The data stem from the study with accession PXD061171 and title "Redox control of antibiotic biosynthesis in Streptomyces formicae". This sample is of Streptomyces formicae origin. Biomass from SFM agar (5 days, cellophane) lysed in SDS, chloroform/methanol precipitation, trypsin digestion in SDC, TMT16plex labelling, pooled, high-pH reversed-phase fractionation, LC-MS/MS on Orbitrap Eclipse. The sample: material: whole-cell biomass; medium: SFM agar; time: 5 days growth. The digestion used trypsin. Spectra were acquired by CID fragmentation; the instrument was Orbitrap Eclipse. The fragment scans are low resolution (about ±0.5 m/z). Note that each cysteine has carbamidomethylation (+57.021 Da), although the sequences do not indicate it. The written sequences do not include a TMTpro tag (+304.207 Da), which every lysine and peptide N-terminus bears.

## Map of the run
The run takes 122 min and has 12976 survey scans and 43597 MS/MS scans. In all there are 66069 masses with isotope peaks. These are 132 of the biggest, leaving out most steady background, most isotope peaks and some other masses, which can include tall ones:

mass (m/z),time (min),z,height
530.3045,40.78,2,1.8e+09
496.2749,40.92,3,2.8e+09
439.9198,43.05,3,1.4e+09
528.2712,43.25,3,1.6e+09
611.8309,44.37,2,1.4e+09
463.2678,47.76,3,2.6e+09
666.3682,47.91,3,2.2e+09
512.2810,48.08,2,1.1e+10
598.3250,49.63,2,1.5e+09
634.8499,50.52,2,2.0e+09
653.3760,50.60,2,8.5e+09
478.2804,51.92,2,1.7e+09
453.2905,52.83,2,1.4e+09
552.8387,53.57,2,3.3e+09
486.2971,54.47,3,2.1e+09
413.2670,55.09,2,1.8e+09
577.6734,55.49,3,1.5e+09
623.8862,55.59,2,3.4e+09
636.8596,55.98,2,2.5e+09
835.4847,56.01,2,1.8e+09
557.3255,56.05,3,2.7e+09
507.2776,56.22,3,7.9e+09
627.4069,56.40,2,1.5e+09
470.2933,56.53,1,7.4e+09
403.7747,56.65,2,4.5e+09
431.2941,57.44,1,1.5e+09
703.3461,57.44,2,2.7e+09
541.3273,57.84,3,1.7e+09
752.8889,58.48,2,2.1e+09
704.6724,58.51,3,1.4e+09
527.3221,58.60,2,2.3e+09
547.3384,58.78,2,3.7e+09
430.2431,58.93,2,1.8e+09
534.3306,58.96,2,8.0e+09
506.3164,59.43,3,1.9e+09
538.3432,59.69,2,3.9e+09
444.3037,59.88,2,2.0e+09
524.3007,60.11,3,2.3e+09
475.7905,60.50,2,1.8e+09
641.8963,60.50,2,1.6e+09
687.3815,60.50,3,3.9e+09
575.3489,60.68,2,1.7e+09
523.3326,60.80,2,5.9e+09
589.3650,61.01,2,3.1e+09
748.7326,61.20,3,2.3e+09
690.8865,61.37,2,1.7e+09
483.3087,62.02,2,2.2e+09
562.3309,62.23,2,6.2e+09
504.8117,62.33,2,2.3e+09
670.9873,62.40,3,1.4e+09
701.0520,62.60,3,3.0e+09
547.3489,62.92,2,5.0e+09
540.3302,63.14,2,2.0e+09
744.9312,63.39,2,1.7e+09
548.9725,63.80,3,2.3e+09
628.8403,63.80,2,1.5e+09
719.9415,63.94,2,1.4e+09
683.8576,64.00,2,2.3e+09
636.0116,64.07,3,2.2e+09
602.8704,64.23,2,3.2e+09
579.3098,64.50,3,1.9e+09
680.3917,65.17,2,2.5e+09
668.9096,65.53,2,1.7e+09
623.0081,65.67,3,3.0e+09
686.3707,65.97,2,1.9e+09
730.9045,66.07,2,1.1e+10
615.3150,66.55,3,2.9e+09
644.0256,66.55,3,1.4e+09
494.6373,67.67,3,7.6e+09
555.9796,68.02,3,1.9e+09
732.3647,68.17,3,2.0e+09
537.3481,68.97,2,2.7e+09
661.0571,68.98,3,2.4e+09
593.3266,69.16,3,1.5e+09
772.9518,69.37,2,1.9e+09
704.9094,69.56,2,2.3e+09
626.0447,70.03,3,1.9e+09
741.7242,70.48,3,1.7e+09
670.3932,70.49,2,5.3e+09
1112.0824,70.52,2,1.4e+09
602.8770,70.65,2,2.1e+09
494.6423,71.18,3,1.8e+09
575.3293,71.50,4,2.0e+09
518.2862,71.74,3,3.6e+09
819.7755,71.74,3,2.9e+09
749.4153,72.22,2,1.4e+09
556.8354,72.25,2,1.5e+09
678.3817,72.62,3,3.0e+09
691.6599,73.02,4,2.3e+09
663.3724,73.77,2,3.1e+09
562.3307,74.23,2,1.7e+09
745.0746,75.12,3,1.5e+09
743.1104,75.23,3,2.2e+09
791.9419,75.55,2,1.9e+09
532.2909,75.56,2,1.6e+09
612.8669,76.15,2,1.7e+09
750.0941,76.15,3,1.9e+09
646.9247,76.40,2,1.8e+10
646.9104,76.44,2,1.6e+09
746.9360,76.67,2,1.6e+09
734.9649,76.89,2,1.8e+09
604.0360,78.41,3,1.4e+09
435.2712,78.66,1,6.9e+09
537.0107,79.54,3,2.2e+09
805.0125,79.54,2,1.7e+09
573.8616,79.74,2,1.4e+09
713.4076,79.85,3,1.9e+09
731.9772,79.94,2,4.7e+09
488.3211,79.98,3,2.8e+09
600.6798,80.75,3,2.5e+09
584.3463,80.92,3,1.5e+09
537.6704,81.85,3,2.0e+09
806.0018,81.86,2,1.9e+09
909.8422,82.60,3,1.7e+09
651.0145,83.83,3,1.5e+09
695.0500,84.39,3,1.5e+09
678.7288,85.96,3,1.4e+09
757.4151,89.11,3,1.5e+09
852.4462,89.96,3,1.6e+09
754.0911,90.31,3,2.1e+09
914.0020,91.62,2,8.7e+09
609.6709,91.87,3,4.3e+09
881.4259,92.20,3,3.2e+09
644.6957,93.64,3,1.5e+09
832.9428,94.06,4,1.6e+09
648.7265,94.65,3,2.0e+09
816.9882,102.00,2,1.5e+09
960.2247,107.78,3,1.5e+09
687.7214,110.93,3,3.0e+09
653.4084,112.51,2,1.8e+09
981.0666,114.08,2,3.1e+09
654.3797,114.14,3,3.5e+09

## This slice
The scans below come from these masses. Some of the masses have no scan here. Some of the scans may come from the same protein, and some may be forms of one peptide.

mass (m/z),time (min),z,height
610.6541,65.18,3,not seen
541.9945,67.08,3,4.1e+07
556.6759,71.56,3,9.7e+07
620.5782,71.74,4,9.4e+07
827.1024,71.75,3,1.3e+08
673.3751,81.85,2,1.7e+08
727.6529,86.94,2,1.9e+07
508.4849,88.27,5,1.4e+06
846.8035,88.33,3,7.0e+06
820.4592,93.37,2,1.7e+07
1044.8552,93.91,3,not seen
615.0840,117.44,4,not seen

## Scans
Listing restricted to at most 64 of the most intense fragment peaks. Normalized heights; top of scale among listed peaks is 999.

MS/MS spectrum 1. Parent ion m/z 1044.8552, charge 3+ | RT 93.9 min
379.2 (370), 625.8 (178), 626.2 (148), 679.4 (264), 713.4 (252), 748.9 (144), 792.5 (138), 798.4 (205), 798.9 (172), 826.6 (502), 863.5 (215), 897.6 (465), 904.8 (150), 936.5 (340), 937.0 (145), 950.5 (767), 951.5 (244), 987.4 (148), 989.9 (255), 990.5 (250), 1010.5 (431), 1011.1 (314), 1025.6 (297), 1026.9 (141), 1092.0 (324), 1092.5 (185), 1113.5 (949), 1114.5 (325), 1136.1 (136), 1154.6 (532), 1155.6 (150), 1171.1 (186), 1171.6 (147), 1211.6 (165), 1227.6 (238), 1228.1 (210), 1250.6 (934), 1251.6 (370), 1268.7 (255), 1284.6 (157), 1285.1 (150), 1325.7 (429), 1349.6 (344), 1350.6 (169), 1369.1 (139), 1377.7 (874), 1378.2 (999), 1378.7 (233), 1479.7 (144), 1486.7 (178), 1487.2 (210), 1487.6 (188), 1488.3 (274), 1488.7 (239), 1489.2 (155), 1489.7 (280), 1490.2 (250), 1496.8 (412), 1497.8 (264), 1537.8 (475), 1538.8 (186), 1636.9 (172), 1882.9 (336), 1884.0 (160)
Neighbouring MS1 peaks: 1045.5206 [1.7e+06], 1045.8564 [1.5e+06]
Labelled peaks: y3 +GFR = 379.2; y6 +NAN[Deamidated] = 679.4; y7 +I = 792.5; y8 +A = 863.5; y9 +S = 950.5; y10 +Y = 1113.5; y11 +H = 1250.6; y11 2+ = 625.8; y12 +V = 1349.6; y13 +F = 1496.8; y13 2+ = 748.9; y14 2+ +V = 798.4; y16 2+ +PD = 904.8; y19 2+ +GGG = 989.9; b4 = 713.4; b5 +I = 826.6; b6 +A = 897.6; b7 +Q = 1025.6; b8 +E = 1154.6; b9 +G = 1211.6; b10 +G = 1268.7; b11 +G = 1325.7; b13 +PD = 1537.8; b14 +V = 1636.9; b16 +FV = 1882.9; b17 2+ +H = 1010.5; b18 2+ +Y = 1092.0; b19 2+ +S = 1136.1; b20 2+ +A = 1171.1; b21 2+ +I = 1227.6; b22 2+ +N = 1285.1; b24 2+ +AN[Deamidated] = 1378.2; b26 2+ or y13-NH3 = 1479.7; y9 isotope = 951.5; y10 isotope = 1114.5; b8 isotope = 1155.6; y11 isotope = 1251.6; y12 isotope = 1350.6; y13 isotope = 1497.8; b13 isotope = 1538.8; b16 isotope = 1884.0
Putative peptide: GFGFIAQEGGGPDVFVHYSAINAN[Deamidated]GFR, 95%
Source protein: Cold shock protein CspD (KY5_4638c, A0A291QDS1)

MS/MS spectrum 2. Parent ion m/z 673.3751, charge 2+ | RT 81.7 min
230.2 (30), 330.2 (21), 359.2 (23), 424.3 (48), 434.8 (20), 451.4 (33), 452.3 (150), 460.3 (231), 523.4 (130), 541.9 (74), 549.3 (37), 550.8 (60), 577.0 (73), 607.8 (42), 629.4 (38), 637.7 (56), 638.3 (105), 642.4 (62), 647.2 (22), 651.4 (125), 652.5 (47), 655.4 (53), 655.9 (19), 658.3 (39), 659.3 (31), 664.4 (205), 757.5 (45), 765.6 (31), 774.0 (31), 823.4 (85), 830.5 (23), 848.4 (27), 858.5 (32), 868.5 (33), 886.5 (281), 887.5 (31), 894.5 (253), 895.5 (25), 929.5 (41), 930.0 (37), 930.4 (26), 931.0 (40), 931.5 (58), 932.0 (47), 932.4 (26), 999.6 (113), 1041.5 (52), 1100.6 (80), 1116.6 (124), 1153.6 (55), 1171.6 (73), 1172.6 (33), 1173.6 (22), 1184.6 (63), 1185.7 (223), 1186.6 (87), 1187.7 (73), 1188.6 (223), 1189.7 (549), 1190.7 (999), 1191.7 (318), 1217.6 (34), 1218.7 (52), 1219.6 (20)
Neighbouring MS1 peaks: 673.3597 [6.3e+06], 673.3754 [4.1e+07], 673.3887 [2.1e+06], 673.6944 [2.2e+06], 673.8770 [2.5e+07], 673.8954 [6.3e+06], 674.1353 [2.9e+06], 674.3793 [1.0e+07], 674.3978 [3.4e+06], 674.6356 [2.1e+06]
Labelled peaks: y4 = 460.3; y7 +FSE = 823.4; y8 +A = 894.5; b1 +F = 452.3; b2 +A = 523.4; b4 +FS = 757.5; b5 +E = 886.5; b6 +L = 999.6; b7 +T = 1100.6; b8 +A = 1171.6; y6-H2O = 658.3; b5-H2O = 868.5; b8-H2O = 1153.6; a1 = 424.3; a3 = 642.4; a5 = 858.5; prec-H2O 2+ = 664.4; b5 isotope = 887.5; y8 isotope = 895.5; b8 isotope = 1172.6
Putative peptide: FAFSELTAR, 99%
Source protein: Transcriptional regulatory protein CutR (KY5_5991, A0A291QH18)

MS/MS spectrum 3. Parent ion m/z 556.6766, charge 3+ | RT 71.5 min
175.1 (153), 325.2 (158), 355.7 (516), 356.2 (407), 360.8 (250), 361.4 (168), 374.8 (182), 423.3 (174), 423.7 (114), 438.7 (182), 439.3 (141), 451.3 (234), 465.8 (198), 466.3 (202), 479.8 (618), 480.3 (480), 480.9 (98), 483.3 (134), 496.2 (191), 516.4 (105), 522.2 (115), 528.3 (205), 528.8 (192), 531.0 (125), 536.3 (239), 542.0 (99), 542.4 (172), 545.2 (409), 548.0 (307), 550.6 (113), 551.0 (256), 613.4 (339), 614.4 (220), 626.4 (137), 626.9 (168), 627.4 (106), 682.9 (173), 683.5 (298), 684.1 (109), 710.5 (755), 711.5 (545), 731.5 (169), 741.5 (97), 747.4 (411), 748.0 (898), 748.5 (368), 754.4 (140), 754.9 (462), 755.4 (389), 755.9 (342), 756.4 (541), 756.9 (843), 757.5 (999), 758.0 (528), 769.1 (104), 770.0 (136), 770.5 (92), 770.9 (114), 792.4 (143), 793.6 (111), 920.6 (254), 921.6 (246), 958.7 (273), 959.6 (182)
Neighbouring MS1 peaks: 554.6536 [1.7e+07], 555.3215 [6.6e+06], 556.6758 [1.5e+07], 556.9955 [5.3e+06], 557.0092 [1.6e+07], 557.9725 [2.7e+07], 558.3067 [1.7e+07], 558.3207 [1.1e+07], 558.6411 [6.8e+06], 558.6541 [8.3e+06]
Labelled peaks: y1 +R = 175.1; y4 +VLE = 516.4; y5 +P = 613.4; y6 +P = 710.5; y6 2+ = 355.7; y8 +PL = 920.6; b3 2+ +RTS = 325.2; b4 2+ +V = 374.8; b5 2+ +P = 423.3; b6 +L = 958.7; b6 2+ = 479.8; b7 2+ +P = 528.3; b9 2+ +PV = 626.4; b10 2+ +L = 682.9; b11 2+ +E = 747.4; b4-NH3 = 731.5; prec-H2O 3+ = 551.0; b6 isotope = 959.6
Putative peptide: RTSVPLPPVLER, 99%
Source protein: Transcriptional regulatory protein CutR (KY5_5991, A0A291QH18)

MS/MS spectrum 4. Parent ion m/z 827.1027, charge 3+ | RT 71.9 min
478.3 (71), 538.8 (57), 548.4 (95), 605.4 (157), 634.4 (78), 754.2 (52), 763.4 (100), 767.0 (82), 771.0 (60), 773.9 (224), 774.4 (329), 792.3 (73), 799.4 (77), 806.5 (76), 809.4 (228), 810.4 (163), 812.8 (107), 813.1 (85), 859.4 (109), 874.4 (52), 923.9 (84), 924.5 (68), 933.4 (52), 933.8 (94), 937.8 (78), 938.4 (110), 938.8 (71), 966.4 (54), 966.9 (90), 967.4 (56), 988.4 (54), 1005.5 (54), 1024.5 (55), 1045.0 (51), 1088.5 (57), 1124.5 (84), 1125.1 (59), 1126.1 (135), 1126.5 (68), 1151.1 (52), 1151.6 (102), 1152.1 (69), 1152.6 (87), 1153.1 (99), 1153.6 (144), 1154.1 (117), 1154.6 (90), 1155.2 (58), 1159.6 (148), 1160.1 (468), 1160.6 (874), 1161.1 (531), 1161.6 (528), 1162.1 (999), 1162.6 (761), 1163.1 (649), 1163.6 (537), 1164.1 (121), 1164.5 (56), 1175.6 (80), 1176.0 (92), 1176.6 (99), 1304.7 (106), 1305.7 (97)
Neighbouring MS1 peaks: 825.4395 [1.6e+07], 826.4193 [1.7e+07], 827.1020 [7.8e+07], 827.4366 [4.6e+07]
Labelled peaks: y2 +PK = 548.4; y3 +G = 605.4; y6 +VTQ = 933.8; y9 +SFD[Cation:Na] = 1304.7; y14 2+ = 923.9; b3 +SLE = 634.4; b4 +E = 763.4; b6 +NQ = 1005.5; b8 +AV = 1175.6; b11 2+ +SFD[Cation:Na] = 773.9; b14 2+ +VTQ = 938.4; b15 2+ +G = 966.9; b5-H2O or y13 2+ = 859.4; y9 isotope = 1305.7
Putative peptide: SLEENQAVSFDVTQGPK with a sodium ion in place of a proton (+21.982 Da); the site is not settled, 40%
Source protein: Cold shock protein CspD (KY5_4638c, A0A291QDS1), if the peptide is right

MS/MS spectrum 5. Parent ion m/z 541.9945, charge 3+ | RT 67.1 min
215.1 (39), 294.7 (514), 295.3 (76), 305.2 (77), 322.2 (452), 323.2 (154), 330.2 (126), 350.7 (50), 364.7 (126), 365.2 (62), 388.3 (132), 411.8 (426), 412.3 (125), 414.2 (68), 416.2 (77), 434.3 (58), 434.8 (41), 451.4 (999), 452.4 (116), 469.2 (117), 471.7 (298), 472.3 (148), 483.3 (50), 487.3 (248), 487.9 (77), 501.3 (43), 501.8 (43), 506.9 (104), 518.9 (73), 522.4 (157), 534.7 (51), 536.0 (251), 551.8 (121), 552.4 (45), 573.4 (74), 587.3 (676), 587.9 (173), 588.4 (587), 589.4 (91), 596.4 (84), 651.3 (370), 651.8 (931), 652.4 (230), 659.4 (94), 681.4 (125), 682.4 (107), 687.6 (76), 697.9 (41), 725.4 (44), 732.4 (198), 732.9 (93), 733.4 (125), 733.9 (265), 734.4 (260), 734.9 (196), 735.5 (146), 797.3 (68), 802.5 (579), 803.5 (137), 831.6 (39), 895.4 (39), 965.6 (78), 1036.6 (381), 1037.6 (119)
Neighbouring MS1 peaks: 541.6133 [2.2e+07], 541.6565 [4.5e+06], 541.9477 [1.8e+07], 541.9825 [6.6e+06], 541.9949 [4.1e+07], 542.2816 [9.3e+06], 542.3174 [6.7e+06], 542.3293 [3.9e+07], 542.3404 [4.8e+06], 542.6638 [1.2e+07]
Labelled peaks: y1 +K = 451.4; y3 +AH = 659.4; y3 2+ = 330.2; y4 2+ +Y = 411.8; y5 2+ +D = 469.2; b4 = 687.6; b5 +D = 802.5; b6 +Y = 965.6; b6 2+ = 483.3; b8 2+ +AH = 587.3; y1-NH3 = 434.3; y2 2+ or b3 2+ = 294.7; y2 or b3 = 588.4; y6 or b7 = 1036.6; prec-H2O 3+ = 536.0; y1 isotope = 452.4; b5 isotope = 803.5
Putative peptide: LAVVDYAHK, 99%
Source protein: UDP-N-acetylmuramoyl-L-alanyl-D-glutamate--2,6-diaminopimelate ligase (murE, A0A291Q6H7)

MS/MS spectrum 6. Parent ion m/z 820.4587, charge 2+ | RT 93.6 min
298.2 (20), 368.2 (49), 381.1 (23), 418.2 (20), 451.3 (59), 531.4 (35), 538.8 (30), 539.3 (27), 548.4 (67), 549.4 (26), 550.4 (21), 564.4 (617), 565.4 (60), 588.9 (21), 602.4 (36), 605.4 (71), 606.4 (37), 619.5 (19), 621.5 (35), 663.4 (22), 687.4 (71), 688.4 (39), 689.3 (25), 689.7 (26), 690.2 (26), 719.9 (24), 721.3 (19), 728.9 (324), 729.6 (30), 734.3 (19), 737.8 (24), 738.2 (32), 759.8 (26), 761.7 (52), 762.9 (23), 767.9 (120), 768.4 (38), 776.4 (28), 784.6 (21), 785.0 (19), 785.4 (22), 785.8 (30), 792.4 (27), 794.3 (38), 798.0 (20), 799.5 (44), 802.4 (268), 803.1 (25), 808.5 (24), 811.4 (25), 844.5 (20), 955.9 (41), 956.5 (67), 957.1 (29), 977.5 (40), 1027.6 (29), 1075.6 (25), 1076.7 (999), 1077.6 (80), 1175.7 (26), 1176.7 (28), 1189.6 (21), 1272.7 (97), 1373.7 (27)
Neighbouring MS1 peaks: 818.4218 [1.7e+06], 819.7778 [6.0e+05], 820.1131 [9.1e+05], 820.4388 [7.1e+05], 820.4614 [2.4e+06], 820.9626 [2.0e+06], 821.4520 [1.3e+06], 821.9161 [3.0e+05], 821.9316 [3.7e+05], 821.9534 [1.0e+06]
Labelled peaks: y3 +TTF = 368.2; y5 +PV = 564.4; y6 +V = 663.4; y7 +E = 792.4; b1 +L = 418.2; b2 +I = 531.4; b6 = 977.5; b7 +V = 1076.7; b9 +PV = 1272.7; b10 +T = 1373.7; y5 isotope = 565.4; b7 isotope = 1077.6
Putative peptide: LITESEVPVTTF, 99%
Source protein: UDP-N-acetylmuramoyl-L-alanyl-D-glutamate--2,6-diaminopimelate ligase (murE, A0A291Q6H7)

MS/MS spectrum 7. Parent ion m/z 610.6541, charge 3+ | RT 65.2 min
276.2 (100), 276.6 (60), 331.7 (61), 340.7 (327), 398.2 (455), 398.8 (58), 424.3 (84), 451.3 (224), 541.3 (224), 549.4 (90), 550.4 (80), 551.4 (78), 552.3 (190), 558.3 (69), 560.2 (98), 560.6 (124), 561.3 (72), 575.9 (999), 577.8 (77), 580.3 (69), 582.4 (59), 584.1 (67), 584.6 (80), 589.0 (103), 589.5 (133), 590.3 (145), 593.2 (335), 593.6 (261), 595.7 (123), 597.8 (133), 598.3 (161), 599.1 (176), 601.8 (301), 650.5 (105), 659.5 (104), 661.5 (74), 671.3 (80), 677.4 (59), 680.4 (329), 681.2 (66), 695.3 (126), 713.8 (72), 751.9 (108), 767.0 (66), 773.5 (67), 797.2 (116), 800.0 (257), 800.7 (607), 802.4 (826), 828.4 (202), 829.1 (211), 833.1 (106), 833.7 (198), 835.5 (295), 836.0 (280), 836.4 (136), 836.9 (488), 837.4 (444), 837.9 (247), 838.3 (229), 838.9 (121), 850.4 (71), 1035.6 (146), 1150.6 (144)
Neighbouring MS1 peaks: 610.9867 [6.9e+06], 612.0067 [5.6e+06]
Labelled peaks: y4 2+ = 276.2; y5 +E = 680.4; y5 2+ = 340.7; y6 2+ +D = 398.2; y10 3+ = 424.3; y12 2+ +GV = 713.8; b3 +VGV = 560.2; b4 +V = 659.5; b5 +N = 773.5; b7 +FD = 1035.6; b8 +D = 1150.6; b8 2+ = 575.9; b12 2+ = 828.4; y5 isotope = 681.2
Putative peptide: VGVVNFDDEYGRR, 90%
Source protein: UDP-N-acetylmuramoyl-L-alanyl-D-glutamate--2,6-diaminopimelate ligase (murE, A0A291Q6H7)

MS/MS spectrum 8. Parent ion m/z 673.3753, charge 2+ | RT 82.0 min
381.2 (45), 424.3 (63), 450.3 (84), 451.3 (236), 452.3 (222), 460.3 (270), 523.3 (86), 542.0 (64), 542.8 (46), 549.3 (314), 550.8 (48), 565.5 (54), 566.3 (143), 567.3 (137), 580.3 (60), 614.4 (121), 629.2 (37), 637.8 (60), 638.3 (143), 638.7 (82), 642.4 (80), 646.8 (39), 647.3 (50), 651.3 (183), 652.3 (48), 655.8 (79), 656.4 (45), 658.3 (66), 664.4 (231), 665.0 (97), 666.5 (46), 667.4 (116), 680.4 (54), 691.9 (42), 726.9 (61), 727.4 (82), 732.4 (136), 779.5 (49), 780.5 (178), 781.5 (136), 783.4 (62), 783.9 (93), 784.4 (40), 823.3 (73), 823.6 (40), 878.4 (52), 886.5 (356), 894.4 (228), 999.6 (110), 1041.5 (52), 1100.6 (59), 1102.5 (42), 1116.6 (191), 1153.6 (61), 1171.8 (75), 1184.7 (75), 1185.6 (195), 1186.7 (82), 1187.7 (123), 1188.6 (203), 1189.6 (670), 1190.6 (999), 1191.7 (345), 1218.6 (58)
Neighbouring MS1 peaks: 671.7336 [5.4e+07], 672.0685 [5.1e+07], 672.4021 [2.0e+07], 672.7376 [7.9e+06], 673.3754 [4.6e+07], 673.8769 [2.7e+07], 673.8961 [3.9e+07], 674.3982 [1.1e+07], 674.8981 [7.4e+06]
Same precursor as scan 2 and at about the same time. The peaks in common include that scan's b1, b2, b5, b6, b7, b8, y4 and y8.
Labelled peaks: y4 = 460.3; y8 = 894.4; b1 +F = 452.3; b2 +A = 523.3; b5 +FSE = 886.5; b6 +L = 999.6; b7 +T = 1100.6; b8 +A = 1171.8; y6-H2O = 658.3; b8-H2O = 1153.6; a1 = 424.3; a3 = 642.4; prec-H2O 2+ = 664.4
Putative peptide: FAFSELTAR, 99%
Source protein: Transcriptional regulatory protein CutR (KY5_5991, A0A291QH18)

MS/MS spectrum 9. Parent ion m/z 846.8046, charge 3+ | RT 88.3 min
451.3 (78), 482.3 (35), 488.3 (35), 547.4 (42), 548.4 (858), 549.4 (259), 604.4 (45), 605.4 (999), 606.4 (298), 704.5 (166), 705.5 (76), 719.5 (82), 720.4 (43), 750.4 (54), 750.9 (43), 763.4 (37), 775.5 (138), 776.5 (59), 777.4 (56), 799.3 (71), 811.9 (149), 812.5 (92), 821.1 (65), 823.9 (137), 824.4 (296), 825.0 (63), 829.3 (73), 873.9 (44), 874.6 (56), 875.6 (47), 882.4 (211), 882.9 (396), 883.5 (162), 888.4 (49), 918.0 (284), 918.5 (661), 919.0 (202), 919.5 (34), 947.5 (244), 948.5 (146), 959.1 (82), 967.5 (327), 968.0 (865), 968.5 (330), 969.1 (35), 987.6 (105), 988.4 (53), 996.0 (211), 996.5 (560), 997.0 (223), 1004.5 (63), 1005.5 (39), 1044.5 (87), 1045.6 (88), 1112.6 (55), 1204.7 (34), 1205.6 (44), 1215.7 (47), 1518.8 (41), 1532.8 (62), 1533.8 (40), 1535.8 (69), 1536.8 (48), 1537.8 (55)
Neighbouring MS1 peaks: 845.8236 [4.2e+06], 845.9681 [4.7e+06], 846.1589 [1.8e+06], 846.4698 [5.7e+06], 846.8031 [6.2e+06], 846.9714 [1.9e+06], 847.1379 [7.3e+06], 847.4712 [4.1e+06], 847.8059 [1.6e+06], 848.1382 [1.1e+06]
Labelled peaks: y1 +K = 451.3; y2 +P = 548.4; y3 +G = 605.4; y4 +V = 704.5; y5 +A = 775.5; y6 +V = 874.6; b6 = 947.5; b7 +G = 1004.5; b14 2+ = 882.9; b15 2+ +A = 918.0; b16 2+ +V = 968.0; b17 2+ +G = 996.0; b18 2+ +P = 1044.5; b12-H2O 2+ = 750.4; b13-H2O 2+ = 823.9; b4 or y11 2+ = 719.5; y2 isotope = 549.4; y3 isotope = 606.4; y4 isotope = 705.5; y5 isotope = 776.5; b6 isotope = 948.5; b7 isotope = 1005.5
Putative peptide: AEDVEVGPLDSTFVAVGPK, 99%
Source protein: UDP-N-acetylmuramoyl-L-alanyl-D-glutamate--2,6-diaminopimelate ligase (murE, A0A291Q6H7)

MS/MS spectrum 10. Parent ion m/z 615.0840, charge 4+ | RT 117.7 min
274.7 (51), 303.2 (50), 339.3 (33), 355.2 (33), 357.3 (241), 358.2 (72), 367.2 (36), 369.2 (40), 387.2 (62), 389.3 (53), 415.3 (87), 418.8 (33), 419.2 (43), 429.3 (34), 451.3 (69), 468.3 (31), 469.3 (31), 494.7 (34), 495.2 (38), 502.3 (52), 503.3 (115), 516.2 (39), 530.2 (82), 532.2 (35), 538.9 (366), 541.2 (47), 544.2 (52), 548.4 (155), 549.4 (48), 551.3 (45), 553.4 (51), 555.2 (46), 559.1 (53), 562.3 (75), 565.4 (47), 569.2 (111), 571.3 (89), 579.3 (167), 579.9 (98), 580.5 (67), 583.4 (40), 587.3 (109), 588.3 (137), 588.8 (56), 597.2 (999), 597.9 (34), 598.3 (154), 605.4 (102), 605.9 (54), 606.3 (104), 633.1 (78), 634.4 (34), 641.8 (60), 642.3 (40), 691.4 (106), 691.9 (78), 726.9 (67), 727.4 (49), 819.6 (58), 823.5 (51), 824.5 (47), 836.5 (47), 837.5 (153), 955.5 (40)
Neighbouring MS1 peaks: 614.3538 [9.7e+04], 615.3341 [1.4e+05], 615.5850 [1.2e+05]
Labelled peaks: y1 +K = 451.3; y2 +P = 548.4; y3 +G = 605.4; y9 2+ = 641.8; y10 2+ +V = 691.4; b3 +SLE = 634.4; b6 2+ +ENQ = 503.3; b7 2+ +A = 538.9; y3-H2O = 587.3; b8-H2O 2+ = 579.3; a3 = 606.3; b8 2+ or y3-NH3 = 588.3; y2 isotope = 549.4
Putative peptide: SLEENQAVSFDVTQGPK, 99%
Source protein: Cold shock protein CspD (KY5_4638c, A0A291QDS1)

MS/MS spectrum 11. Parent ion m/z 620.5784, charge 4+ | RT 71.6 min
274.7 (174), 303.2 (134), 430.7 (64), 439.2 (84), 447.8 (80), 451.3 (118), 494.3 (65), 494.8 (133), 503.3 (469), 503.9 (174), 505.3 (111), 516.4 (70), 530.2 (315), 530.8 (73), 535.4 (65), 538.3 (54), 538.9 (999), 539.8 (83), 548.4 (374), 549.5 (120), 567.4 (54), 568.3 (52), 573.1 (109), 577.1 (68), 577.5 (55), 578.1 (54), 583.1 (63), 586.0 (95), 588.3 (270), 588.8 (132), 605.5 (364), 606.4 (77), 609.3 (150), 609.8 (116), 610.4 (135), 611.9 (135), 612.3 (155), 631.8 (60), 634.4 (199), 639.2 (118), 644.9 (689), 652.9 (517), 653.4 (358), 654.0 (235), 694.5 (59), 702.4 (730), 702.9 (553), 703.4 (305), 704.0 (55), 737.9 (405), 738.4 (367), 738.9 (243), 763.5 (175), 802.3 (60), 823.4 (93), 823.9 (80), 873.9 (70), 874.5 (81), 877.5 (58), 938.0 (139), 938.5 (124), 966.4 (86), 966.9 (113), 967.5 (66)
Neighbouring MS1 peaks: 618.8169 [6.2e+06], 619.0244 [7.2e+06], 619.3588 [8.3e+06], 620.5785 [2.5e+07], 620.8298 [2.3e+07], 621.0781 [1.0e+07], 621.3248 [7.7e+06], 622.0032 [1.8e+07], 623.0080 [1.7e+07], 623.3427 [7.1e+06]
Compared with scan 10, this peptide measures about 21.98 Da heavier. Recurring here: scan 10's b3, y1, y2 and y3. Moved by the same mass, divided by the ion's charge: that scan's y9 2+ to 652.9, y10 2+ to 702.4.
Labelled peaks: y1 +K = 451.3; y2 +P = 548.4; y2 2+ = 274.7; y3 +G = 605.5; y8 2+ = 609.3; y9 2+ +S = 652.9; y10 2+ +V = 702.4; y11 2+ +A = 737.9; b2 +SL = 505.3; b3 +E = 634.4; b4 +E = 763.5; b5 +N = 877.5; b8 2+ +QAV = 588.8; b12 2+ = 823.4; b13 2+ +T = 873.9; b14 2+ +Q = 938.0; b15 2+ +G = 966.9; y2 isotope = 549.5
Putative peptide: SLEENQAVSFDVTQGPK and a sodium ion in place of a proton (+21.982 Da), position not fixed by the fragments, 90%
Source protein: Cold shock protein CspD (KY5_4638c, A0A291QDS1)

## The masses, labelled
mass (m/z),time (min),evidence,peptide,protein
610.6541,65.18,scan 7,VGVVNFDDEYGRR,murE
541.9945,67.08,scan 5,LAVVDYAHK,murE
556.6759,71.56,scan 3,RTSVPLPPVLER,Transcriptional regulatory protein CutR (A0A291QH18)
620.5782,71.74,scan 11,SLEENQAVSFDVTQGPK with a sodium ion in place of a proton (+21.982 Da) (unlocalised),Cold shock protein CspD (A0A291QDS1)
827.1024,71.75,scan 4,SLEENQAVSFDVTQGPK with a sodium ion in place of a proton (+21.982 Da); the site is not settled (only a guess),"Cold shock protein CspD (A0A291QDS1), if the peptide is right"
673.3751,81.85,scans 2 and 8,FAFSELTAR,Transcriptional regulatory protein CutR (A0A291QH18)
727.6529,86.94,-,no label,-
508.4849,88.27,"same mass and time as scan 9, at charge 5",AEDVEVGPLDSTFVAVGPK,murE
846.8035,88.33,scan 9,AEDVEVGPLDSTFVAVGPK,murE
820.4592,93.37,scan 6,LITESEVPVTTF,murE
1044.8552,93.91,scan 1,GFGFIAQEGGGPDVFVHYSAINAN[Deamidated]GFR,Cold shock protein CspD (A0A291QDS1)
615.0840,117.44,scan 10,SLEENQAVSFDVTQGPK,Cold shock protein CspD (A0A291QDS1)

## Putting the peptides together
- Scans 1, 10 and 11: 2 peptides of Cold shock protein CspD (KY5_4638c, A0A291QDS1). These scans cover residues 14-57 of its 67 residues. Scan 4 may belong here too.
- Scans 2, 3 and 8: 2 peptides of Transcriptional regulatory protein CutR (KY5_5991, A0A291QH18). These scans cover residues 103-111 and 118-129 of its 217 residues.
- Scans 5, 6, 7 and 9: 4 peptides of UDP-N-acetylmuramoyl-L-alanyl-D-glutamate--2,6-diaminopimelate ligase (murE, A0A291Q6H7). These scans cover residues 243-267, 279-297 and 357-365 of its 505 residues.